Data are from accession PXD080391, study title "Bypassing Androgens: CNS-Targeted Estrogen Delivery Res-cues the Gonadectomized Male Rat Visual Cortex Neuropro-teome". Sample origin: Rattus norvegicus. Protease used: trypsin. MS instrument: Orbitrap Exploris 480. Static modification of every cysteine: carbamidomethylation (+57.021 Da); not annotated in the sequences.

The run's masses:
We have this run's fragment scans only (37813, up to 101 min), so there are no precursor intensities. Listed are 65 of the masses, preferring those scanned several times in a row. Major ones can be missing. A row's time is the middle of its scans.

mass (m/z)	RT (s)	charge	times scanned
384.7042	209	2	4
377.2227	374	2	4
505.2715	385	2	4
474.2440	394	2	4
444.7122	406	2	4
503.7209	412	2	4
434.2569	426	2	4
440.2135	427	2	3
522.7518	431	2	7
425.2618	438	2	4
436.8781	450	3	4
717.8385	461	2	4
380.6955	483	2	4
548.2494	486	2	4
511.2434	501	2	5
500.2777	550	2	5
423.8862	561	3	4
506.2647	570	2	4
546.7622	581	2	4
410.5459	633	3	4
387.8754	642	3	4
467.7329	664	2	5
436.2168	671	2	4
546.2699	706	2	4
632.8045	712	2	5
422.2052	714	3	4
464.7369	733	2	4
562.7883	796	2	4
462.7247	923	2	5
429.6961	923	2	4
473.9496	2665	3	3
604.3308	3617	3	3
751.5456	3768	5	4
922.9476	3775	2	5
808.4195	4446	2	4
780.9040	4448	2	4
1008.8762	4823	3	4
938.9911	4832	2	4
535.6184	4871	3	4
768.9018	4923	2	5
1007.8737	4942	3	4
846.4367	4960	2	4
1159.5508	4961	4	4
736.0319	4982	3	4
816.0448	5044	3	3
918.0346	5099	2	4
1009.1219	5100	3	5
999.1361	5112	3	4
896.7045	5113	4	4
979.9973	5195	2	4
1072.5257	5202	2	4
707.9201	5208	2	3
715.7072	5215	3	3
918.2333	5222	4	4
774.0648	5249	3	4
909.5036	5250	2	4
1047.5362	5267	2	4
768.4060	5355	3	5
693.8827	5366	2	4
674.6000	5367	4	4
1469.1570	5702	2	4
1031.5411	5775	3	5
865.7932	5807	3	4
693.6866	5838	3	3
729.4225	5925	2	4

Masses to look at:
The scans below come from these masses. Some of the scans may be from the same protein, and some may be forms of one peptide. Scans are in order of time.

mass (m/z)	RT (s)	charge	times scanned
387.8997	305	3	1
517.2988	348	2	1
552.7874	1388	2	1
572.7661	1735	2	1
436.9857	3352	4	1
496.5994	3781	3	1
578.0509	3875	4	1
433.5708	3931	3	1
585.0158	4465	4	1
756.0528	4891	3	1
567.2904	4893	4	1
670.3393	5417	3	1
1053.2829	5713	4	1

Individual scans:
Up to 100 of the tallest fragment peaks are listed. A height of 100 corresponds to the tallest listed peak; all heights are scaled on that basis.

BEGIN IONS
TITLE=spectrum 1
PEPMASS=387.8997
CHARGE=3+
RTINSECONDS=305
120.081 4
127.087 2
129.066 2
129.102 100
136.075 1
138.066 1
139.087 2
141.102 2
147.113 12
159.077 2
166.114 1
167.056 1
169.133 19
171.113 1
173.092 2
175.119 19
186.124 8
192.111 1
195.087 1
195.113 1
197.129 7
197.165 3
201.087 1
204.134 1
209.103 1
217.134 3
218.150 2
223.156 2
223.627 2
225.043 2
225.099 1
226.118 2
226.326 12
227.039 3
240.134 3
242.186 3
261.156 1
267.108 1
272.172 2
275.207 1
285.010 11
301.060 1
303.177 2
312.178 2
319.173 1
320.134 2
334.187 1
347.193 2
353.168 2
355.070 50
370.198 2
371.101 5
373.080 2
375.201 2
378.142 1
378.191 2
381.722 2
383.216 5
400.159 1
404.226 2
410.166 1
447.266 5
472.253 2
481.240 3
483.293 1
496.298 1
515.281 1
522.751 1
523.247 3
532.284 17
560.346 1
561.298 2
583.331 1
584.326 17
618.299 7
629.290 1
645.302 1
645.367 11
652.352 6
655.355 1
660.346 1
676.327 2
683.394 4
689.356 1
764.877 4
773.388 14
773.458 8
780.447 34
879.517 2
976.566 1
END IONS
Assignment: GKPVPVHGSRK
Confidence in the match: 99%
Annotated peaks: [(147.113, "y1"), (447.266, "y4"), (584.326, "y5"), (683.394, "y6"), (780.447, "y7"), (879.517, "y8"), (976.566, "y9"), (186.124, "b2"), (129.102, "y1-H2O"), (381.722, "y7-H2O^2")]

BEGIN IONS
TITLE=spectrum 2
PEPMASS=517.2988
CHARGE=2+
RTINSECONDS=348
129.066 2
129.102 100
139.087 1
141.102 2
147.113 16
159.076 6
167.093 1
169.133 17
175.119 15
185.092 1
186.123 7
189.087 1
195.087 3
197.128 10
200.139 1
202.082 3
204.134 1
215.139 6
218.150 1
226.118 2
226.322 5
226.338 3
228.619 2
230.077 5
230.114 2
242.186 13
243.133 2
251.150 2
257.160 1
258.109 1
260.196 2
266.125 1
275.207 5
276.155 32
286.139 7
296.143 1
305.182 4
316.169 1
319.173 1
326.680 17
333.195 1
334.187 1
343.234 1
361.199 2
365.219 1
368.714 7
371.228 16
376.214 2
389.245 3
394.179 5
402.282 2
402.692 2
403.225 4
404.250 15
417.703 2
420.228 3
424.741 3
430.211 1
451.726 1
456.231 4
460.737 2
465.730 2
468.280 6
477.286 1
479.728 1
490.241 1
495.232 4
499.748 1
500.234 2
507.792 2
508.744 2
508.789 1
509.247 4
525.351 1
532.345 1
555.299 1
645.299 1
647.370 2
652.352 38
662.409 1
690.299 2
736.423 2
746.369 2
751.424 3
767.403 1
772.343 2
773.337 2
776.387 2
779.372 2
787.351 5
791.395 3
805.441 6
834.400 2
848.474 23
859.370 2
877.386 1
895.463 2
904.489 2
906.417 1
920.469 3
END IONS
Compared with scan 1, this peptide measures about 128.09 Da lighter. Recurring here: that scan's b2. Moved by the same mass: scan 1's y4 to 319.173 (y3 here), y5 to 456.231 (y4 here), y6 to 555.299 (y5 here), y7 to 652.352 (y6 here), y8 to 751.424 (y7 here).
Assignment: GKPVPVHGSR
Confidence in the match: 99%
Annotated peaks: [(175.119, "y1"), (319.173, "y3"), (456.231, "y4"), (555.299, "y5"), (652.352, "y6"), (326.680, "y6^2"), (751.424, "y7"), (376.214, "y7^2"), (848.474, "y8"), (424.741, "y8^2"), (186.123, "b2"), (365.219, "b4-NH3"), (508.789, "precursor-NH3^2"), (334.187, "internal PVH")]

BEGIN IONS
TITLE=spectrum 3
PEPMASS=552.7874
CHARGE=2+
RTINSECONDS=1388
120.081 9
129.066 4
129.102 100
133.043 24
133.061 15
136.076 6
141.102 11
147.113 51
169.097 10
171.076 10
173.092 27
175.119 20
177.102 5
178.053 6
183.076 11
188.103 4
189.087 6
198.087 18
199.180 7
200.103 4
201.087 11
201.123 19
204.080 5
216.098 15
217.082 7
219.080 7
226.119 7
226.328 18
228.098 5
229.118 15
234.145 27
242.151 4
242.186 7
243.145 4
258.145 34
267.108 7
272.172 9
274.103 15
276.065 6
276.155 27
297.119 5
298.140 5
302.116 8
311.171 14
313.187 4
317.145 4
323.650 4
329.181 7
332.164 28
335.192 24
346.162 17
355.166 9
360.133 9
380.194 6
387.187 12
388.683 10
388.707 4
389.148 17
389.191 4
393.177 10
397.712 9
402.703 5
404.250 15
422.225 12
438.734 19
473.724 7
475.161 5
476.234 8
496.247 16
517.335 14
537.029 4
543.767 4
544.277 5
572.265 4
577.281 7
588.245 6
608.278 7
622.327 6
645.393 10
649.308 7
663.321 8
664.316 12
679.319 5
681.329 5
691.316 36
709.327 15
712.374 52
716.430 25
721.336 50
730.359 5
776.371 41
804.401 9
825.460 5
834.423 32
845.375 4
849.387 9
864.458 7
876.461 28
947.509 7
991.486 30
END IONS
Assignment: LDCAQLKEK
Confidence in the match: 99%
Annotated peaks: [(147.113, "y1"), (276.155, "y2"), (404.250, "y3"), (517.335, "y4"), (645.393, "y5"), (716.430, "y6"), (876.461, "y7"), (438.734, "y7^2"), (991.486, "y8"), (496.247, "y8^2"), (229.118, "b2"), (389.148, "b3"), (588.245, "b5"), (129.102, "y1-H2O"), (258.145, "y2-H2O"), (201.123, "a2"), (544.277, "precursor-NH3^2"), (313.187, "internal AQL"), (360.133, "internal CAQ"), (475.161, "internal DCAQ"), (133.043, "immonium C(cam)")]
Further peaks fit a co-eluting peptide: EANKEHLLGSTAEEK (3+, m/z 552.61): b2 201.087, y4 476.234, b5 572.265, y5 577.281, y6 664.316, b6 709.327, y7 721.336, y8 834.423, y9 947.509

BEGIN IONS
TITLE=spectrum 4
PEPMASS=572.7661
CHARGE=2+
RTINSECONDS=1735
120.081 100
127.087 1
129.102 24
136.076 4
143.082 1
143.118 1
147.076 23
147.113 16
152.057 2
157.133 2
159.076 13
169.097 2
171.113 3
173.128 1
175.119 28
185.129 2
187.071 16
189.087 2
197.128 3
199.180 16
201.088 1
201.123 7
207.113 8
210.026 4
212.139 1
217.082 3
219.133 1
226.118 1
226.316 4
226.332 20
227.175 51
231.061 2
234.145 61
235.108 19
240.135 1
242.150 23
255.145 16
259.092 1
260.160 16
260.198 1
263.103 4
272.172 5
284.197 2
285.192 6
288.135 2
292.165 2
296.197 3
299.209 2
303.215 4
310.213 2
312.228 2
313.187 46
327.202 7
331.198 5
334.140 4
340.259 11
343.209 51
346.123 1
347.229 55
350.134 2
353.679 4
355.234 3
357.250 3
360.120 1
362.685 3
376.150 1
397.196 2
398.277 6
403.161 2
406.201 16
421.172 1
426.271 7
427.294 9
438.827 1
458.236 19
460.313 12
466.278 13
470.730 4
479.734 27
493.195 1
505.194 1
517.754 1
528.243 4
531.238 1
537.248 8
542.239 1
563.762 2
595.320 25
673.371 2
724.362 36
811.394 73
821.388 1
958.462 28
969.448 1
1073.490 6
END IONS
Assignment: ADFSEEYKR
Confidence in the match: 99%
Annotated peaks: [(175.119, "y1"), (303.215, "y2"), (466.278, "y3"), (595.320, "y4"), (724.362, "y5"), (362.685, "y5^2"), (811.394, "y6"), (406.201, "y6^2"), (958.462, "y7"), (479.734, "y7^2"), (1073.490, "y8"), (537.248, "y8^2"), (187.071, "b2"), (334.140, "b3"), (421.172, "b4"), (353.679, "y5-H2O^2"), (397.196, "y6-H2O^2"), (470.730, "y7-H2O^2"), (528.243, "y8-H2O^2"), (403.161, "b4-H2O"), (159.076, "a2"), (563.762, "precursor-H2O^2"), (189.087, "internal SE-CO"), (207.113, "internal FS-CO"), (217.082, "internal SE"), (235.108, "internal FS"), (259.092, "internal EE"), (263.103, "internal DF"), (292.165, "internal YK"), (346.123, "internal SEE"), (350.134, "internal DFS"), (493.195, "internal FSEE"), (120.081, "immonium F"), (136.076, "immonium Y")]

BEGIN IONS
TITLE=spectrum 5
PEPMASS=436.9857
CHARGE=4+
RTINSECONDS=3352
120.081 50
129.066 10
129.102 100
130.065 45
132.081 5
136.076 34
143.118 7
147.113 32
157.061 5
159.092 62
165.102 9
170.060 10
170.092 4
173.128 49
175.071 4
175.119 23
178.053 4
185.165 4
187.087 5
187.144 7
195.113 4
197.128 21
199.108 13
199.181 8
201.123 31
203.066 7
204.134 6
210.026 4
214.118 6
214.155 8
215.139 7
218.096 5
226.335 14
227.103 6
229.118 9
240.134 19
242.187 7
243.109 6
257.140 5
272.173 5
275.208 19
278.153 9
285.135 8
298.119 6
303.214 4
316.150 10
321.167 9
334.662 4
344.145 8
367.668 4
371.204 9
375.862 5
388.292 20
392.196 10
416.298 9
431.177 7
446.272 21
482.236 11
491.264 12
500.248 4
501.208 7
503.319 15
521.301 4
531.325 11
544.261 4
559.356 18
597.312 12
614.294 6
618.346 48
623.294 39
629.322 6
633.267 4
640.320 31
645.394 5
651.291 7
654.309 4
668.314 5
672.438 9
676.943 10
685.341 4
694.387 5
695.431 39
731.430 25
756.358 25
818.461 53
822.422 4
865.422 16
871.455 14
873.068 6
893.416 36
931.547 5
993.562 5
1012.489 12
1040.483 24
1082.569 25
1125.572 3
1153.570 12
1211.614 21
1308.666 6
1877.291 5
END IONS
Assignment: EKNQWQLSLDDLKK
Confidence in the match: 99%
Annotated peaks: [(147.113, "y1"), (275.208, "y2"), (388.292, "y3"), (503.319, "y4"), (618.346, "y5"), (731.430, "y6"), (818.461, "y7"), (931.547, "y8"), (500.248, "b4"), (129.102, "y1-H2O"), (521.301, "y9-H2O^2"), (240.134, "b2-H2O"), (482.236, "b4-H2O"), (668.314, "b5-H2O"), (334.662, "b5-H2O^2"), (316.150, "internal SLD"), (344.145, "internal LDD"), (371.204, "internal KNQ"), (431.177, "internal SLDD"), (159.092, "immonium W")]

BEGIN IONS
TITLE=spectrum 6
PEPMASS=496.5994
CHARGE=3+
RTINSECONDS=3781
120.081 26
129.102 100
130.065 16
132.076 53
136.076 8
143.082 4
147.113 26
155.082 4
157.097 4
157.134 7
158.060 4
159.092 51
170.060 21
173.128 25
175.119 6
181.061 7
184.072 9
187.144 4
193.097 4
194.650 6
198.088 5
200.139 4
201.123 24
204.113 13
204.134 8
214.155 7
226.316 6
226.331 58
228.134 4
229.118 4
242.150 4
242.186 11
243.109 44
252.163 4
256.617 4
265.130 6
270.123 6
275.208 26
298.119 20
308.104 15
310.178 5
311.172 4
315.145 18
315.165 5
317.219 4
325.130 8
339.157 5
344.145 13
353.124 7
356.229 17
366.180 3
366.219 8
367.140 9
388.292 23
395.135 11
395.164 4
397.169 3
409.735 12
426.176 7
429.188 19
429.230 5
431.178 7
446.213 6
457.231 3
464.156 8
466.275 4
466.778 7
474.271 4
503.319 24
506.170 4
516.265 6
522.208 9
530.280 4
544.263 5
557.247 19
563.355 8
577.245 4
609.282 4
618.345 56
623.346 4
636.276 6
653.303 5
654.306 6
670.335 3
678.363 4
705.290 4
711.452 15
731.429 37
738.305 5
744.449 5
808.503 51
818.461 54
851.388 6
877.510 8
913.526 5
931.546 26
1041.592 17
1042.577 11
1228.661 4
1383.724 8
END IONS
Against scan 5, this peptide measures about 257.14 Da lighter. Shared peaks include that scan's y1, y2, y3, y4, y5, y6, y7 and y8. Moved by the same mass: that scan's b4 to 243.109 (b2 here).
Assignment: NQWQLSLDDLKK
Confidence in the match: 99%
Annotated peaks: [(147.113, "y1"), (275.208, "y2"), (388.292, "y3"), (194.650, "y3^2"), (503.319, "y4"), (252.163, "y4^2"), (618.345, "y5"), (731.429, "y6"), (366.219, "y6^2"), (818.461, "y7"), (409.735, "y7^2"), (931.546, "y8"), (466.275, "y8^2"), (623.346, "y10^2"), (243.109, "b2"), (429.188, "b3"), (557.247, "b4"), (670.335, "b5"), (129.102, "y1-H2O"), (1041.592, "y9-H2O"), (1042.577, "y9-NH3"), (1228.661, "y10-NH3"), (678.363, "y11-H2O^2"), (653.303, "b5-NH3"), (344.145, "internal LDD"), (431.178, "internal SLDD"), (457.231, "internal LDDL"), (159.092, "immonium W")]

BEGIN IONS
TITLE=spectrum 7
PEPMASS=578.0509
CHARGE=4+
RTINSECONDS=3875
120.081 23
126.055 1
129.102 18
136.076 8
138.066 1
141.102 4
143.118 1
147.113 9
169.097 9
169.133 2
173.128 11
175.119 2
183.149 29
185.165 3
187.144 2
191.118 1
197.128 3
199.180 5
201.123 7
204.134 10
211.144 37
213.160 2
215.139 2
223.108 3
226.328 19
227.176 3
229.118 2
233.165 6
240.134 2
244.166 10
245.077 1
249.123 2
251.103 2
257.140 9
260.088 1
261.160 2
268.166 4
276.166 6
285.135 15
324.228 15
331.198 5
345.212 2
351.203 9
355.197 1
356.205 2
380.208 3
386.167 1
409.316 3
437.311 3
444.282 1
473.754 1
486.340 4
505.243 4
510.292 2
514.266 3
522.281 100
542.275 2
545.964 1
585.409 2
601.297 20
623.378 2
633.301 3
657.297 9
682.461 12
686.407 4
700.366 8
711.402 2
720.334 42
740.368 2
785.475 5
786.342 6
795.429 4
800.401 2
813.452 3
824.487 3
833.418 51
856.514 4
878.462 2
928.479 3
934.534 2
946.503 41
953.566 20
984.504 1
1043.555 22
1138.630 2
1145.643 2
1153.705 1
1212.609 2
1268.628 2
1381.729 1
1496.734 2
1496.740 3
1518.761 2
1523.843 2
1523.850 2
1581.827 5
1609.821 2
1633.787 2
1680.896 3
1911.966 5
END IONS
Assignment: HFISGDEPKEKLDLVSYFGK
Confidence in the match: 99%
Annotated peaks: [(147.113, "y1"), (204.134, "y2"), (351.203, "y3"), (514.266, "y4"), (601.297, "y5"), (700.366, "y6"), (813.452, "y7"), (928.479, "y8"), (1523.850, "y13"), (1911.966, "y17"), (285.135, "b2"), (542.275, "b5"), (657.297, "b6"), (786.342, "b7"), (1268.628, "b11"), (1496.740, "b13"), (1609.821, "b14"), (129.102, "y1-H2O"), (249.123, "y4-NH3^2"), (380.208, "b3-H2O"), (257.140, "a2"), (1581.827, "a14"), (260.088, "internal SGD"), (355.197, "internal EPK"), (711.402, "internal PKEKLD"), (120.081, "immonium F"), (136.076, "immonium Y")]
Further peaks fit a co-eluting peptide: SIPAVLEIPSK (2+, m/z 577.35): b2 201.123, y3 331.198, y4 444.282, y6 686.407, y7 785.475, y8 856.514, y9 953.566

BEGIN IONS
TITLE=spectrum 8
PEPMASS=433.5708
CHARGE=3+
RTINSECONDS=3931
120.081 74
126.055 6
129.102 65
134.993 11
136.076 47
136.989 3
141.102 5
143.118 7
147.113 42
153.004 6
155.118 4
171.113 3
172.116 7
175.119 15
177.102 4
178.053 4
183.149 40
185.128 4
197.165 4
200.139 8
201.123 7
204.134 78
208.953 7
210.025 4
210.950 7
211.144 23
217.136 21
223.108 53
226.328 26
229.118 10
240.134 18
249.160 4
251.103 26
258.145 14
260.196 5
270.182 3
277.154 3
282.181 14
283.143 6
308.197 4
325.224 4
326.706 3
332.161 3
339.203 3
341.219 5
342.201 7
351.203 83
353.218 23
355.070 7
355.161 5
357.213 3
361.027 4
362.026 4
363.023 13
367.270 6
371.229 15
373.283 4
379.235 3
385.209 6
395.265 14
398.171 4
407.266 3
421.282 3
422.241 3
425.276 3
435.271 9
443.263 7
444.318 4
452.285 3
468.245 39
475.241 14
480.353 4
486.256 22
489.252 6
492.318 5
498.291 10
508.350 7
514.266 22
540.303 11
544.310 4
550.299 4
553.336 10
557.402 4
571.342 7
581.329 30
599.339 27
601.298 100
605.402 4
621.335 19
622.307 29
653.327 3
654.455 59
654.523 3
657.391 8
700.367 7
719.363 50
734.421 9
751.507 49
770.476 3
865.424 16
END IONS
Compared with scan 7, this peptide measures about 1010.48 Da lighter. Shared peaks include scan 7's y1, y2, y3, y4, y5 and y6. Moved by the same mass: that scan's b11 to 258.145 (b2 here), b13 to 486.256 (b4 here), b14 to 599.339 (b5 here).
Assignment: EKLDLVSYFGK
Confidence in the match: 99%
Annotated peaks: [(147.113, "y1"), (204.134, "y2"), (351.203, "y3"), (514.266, "y4"), (601.298, "y5"), (700.367, "y6"), (258.145, "b2"), (371.229, "b3"), (486.256, "b4"), (599.339, "b5"), (129.102, "y1-H2O"), (240.134, "b2-H2O"), (353.218, "b3-H2O"), (468.245, "b4-H2O"), (581.329, "b5-H2O"), (571.342, "a5"), (201.123, "internal LD-CO"), (223.108, "internal SY-CO"), (229.118, "internal LD"), (251.103, "internal SY"), (342.201, "internal LDL"), (357.213, "internal KLD"), (398.171, "internal SYF"), (120.081, "immonium F"), (136.076, "immonium Y")]
Further peaks fit a co-eluting peptide: LPPLALLK (2+, m/z 432.80): b2 211.144, y2 260.196, b3 308.197, y3 373.283, b4 421.282, y4 444.318, b5 492.318, y5 557.402, b6 605.402, y6 654.455, y7 751.507

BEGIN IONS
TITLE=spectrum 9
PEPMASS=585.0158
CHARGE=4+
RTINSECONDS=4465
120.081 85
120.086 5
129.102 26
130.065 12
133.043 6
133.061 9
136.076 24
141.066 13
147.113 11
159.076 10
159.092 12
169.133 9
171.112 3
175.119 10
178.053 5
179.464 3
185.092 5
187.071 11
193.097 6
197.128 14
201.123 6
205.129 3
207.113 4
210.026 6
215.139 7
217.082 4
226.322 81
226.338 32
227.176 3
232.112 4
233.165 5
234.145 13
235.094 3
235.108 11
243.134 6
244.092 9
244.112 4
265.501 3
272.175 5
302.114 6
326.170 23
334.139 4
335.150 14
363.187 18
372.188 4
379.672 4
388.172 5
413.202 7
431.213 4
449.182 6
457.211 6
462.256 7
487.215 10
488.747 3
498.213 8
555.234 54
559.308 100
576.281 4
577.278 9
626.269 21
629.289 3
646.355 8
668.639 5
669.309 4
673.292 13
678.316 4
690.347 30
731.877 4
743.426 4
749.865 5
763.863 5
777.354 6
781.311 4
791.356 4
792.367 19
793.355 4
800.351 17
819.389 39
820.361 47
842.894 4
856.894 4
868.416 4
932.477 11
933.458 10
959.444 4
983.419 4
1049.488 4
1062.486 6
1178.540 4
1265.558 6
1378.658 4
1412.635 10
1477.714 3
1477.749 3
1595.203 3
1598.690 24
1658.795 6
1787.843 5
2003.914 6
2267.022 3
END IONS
Relative to scan 4, the neutral mass is about 1192.52 Da heavier. The peaks in common include scan 4's b2, b3 and y1. Shifted by that mass: scan 4's y3 to 1658.795 (y13 here), y4 to 1787.843 (y14 here), y6 to 2003.914 (y16 here).
Assignment: ADFSEEYKRLDEDLAGYCR
Confidence in the match: 99%
Annotated peaks: [(175.119, "y1"), (335.150, "y2"), (498.213, "y3"), (555.234, "y4"), (626.269, "y5"), (983.419, "y8"), (1658.795, "y13"), (1787.843, "y14"), (2003.914, "y16"), (668.639, "y16^3"), (187.071, "b2"), (334.139, "b3"), (1598.690, "b13"), (1477.714, "y12-H2O"), (669.309, "b11-NH3^2"), (159.076, "a2"), (120.081, "immonium F"), (133.043, "immonium C(cam)"), (136.076, "immonium Y")]
Further peaks fit a co-eluting peptide: DQKDWFIEMPVESK (3+, m/z 584.61): y1 147.113, y2 234.145, b2 244.092, y3 363.187, b3 372.188, y4 462.256, b4 487.215, y5 559.308, b5 673.292, y6 690.347, y7 819.389, b6 820.361, y8 932.477, b8 1062.486

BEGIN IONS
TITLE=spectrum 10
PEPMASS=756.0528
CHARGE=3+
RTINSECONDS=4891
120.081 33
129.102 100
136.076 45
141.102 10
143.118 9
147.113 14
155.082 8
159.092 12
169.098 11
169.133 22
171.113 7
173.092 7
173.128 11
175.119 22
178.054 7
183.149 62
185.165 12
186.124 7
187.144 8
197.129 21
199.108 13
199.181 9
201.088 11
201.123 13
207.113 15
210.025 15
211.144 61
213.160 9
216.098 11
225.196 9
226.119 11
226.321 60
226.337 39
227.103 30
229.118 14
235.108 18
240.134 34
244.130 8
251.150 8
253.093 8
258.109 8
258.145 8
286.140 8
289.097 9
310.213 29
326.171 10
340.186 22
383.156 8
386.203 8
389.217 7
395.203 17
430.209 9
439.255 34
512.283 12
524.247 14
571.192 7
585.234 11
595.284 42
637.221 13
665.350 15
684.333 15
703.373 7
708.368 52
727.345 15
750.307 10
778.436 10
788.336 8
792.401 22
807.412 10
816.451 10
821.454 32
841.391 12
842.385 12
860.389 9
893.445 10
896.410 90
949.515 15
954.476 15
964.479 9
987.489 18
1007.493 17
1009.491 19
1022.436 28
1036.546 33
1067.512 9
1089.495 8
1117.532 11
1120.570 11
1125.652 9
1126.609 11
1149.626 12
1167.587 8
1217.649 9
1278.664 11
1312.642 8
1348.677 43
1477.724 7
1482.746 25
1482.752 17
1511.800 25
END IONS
Assignment: EKQDMLDKEISQLIAEGYR
Confidence in the match: 99%
Annotated peaks: [(175.119, "y1"), (395.203, "y3"), (524.247, "y4"), (595.284, "y5"), (708.368, "y6"), (821.454, "y7"), (949.515, "y8"), (1036.546, "y9"), (1149.626, "y10"), (1278.664, "y11"), (258.145, "b2"), (386.203, "b3"), (860.389, "b7"), (1117.532, "b9"), (240.134, "b2-H2O"), (727.345, "b6-H2O"), (258.109, "internal AEG"), (136.076, "immonium Y")]
Further peaks fit a co-eluting peptide: YASICQQNGIVPIVEPEILPDGDHDLK (4+, m/z 755.88): y1 147.113, b2 235.108, y4 512.283, y6 684.333, y8 896.410, y9 1009.491, b9 1022.436, y12 1348.677, y13 1477.724

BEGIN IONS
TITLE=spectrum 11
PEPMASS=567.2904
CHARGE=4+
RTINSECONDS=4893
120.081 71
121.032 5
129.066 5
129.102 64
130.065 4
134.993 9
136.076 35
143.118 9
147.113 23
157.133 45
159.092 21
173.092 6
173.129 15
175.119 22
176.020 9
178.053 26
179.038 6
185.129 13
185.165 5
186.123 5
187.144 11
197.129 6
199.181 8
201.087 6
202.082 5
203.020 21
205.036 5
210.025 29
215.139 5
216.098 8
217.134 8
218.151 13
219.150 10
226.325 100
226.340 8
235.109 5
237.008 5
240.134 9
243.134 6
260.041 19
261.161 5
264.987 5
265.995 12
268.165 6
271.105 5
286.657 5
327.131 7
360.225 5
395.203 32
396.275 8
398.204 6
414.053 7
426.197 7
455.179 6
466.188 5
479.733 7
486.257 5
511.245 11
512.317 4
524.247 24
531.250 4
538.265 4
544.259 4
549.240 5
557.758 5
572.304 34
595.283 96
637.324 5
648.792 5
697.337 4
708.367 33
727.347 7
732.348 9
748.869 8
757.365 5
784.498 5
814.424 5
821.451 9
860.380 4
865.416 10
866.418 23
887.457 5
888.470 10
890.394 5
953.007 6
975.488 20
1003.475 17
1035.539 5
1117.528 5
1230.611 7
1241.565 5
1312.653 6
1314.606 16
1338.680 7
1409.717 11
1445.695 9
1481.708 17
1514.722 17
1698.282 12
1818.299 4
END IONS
The same neutral mass as scan 10, in a different charge state and at about the same time. The peaks in common include that scan's b7, b9, y1, y3, y4, y5, y6 and y7.
Assignment: EKQDMLDKEISQLIAEGYR
Confidence in the match: 99%
Annotated peaks: [(175.119, "y1"), (395.203, "y3"), (524.247, "y4"), (595.283, "y5"), (708.367, "y6"), (821.451, "y7"), (860.380, "b7"), (1117.528, "b9"), (1230.611, "b10"), (1445.695, "b12"), (240.134, "b2-H2O"), (727.347, "b6-H2O"), (486.257, "internal LDKE"), (136.076, "immonium Y")]

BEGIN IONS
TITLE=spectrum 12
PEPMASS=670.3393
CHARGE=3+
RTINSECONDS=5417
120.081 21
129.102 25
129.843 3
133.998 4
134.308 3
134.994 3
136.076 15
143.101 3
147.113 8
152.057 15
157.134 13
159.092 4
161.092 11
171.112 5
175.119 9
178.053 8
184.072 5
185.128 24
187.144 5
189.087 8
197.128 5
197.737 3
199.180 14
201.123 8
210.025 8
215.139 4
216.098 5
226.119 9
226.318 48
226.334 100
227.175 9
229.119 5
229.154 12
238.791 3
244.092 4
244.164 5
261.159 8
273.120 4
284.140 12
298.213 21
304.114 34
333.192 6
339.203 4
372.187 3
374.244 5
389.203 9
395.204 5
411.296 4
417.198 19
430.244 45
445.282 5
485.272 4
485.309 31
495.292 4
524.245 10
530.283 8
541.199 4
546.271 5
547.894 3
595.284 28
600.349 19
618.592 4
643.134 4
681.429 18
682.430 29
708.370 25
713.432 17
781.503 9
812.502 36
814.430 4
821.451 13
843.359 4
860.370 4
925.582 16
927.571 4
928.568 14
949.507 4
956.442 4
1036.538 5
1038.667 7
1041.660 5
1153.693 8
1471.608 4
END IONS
Relative to scan 11, the neutral mass is about 257.14 Da lighter. The peaks in common include that scan's y1, y3, y4, y5, y6 and y7.
Assignment: QDMLDKEISQLIAEGYR
Confidence in the match: 90%
Annotated peaks: [(175.119, "y1"), (395.204, "y3"), (524.245, "y4"), (595.284, "y5"), (708.370, "y6"), (821.451, "y7"), (949.507, "y8"), (1036.538, "y9"), (244.092, "b2"), (860.370, "b7"), (843.359, "b7-NH3"), (956.442, "b8-NH3"), (216.098, "a2"), (136.076, "immonium Y")]

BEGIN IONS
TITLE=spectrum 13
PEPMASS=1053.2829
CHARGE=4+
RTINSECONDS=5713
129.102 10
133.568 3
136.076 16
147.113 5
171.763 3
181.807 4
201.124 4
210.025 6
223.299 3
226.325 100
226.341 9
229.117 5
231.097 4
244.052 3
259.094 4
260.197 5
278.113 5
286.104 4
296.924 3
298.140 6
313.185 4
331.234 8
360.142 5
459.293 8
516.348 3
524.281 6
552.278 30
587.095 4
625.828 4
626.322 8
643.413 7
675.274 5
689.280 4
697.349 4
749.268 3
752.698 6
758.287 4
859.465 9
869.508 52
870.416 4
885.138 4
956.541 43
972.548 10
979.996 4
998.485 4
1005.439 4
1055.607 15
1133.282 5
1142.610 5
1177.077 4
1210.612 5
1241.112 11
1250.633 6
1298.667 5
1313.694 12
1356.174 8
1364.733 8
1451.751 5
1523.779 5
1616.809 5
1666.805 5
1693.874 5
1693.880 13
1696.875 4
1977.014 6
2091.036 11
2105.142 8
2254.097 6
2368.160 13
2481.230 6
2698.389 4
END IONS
Assignment: LTAHEPPLLYDLSKDPGENYNLLDSTEEVSPEALQALK
Confidence in the match: 99%
Annotated peaks: [(147.113, "y1"), (260.197, "y2"), (331.234, "y3"), (459.293, "y4"), (643.413, "y6"), (869.508, "y8"), (956.541, "y9"), (1055.607, "y10"), (1313.694, "y12"), (1616.809, "y15"), (552.278, "b5"), (859.465, "b8"), (972.548, "b9"), (1250.633, "b11"), (625.828, "b11^2"), (1693.880, "b15"), (1977.014, "b18"), (2091.036, "b19"), (2254.097, "b20"), (2368.160, "b21"), (2481.230, "b22"), (1241.112, "b22^2"), (129.102, "y1-H2O"), (979.996, "b18-H2O^2"), (524.281, "a5"), (201.124, "internal LS"), (229.117, "internal DL"), (231.097, "internal TE"), (259.094, "internal EE"), (278.113, "internal NY"), (298.140, "internal PEA"), (313.185, "internal ALQ"), (360.142, "internal TEE"), (675.274, "internal PGENYN"), (136.076, "immonium Y")]

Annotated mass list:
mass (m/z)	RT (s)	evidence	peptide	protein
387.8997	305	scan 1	GKPVPVHGSRK	Cnp
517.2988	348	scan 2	GKPVPVHGSR	Cnp
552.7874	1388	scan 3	LDCAQLKEK	Cnp
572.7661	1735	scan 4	ADFSEEYKR	Cnp
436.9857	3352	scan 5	EKNQWQLSLDDLKK	Cnp
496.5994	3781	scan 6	NQWQLSLDDLKK	Cnp
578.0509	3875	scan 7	HFISGDEPKEKLDLVSYFGK	Cnp
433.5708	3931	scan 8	EKLDLVSYFGK	Cnp
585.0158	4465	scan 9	ADFSEEYKRLDEDLAGYCR	Cnp
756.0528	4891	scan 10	EKQDMLDKEISQLIAEGYR	Swi5
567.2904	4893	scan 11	EKQDMLDKEISQLIAEGYR	Swi5
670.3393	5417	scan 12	QDMLDKEISQLIAEGYR	Swi5
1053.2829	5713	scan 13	LTAHEPPLLYDLSKDPGENYNLLDSTEEVSPEALQALK	Arsa

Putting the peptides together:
- Scans 1, 2, 3, 4, 5, 6, 7, 8 and 9: 9 peptides of 2',3'-cyclic-nucleotide 3'-phosphodiesterase (Cnp, P13233). These scans cover residues 94-112, 155-175, 224-243 and 400-410 of its 420 residues.
- Scans 10, 11 and 12: 2 peptides of DNA repair protein SWI5 homolog (Swi5, A0A8L2QIG3). These scans cover residues 64-82 of its 131 residues.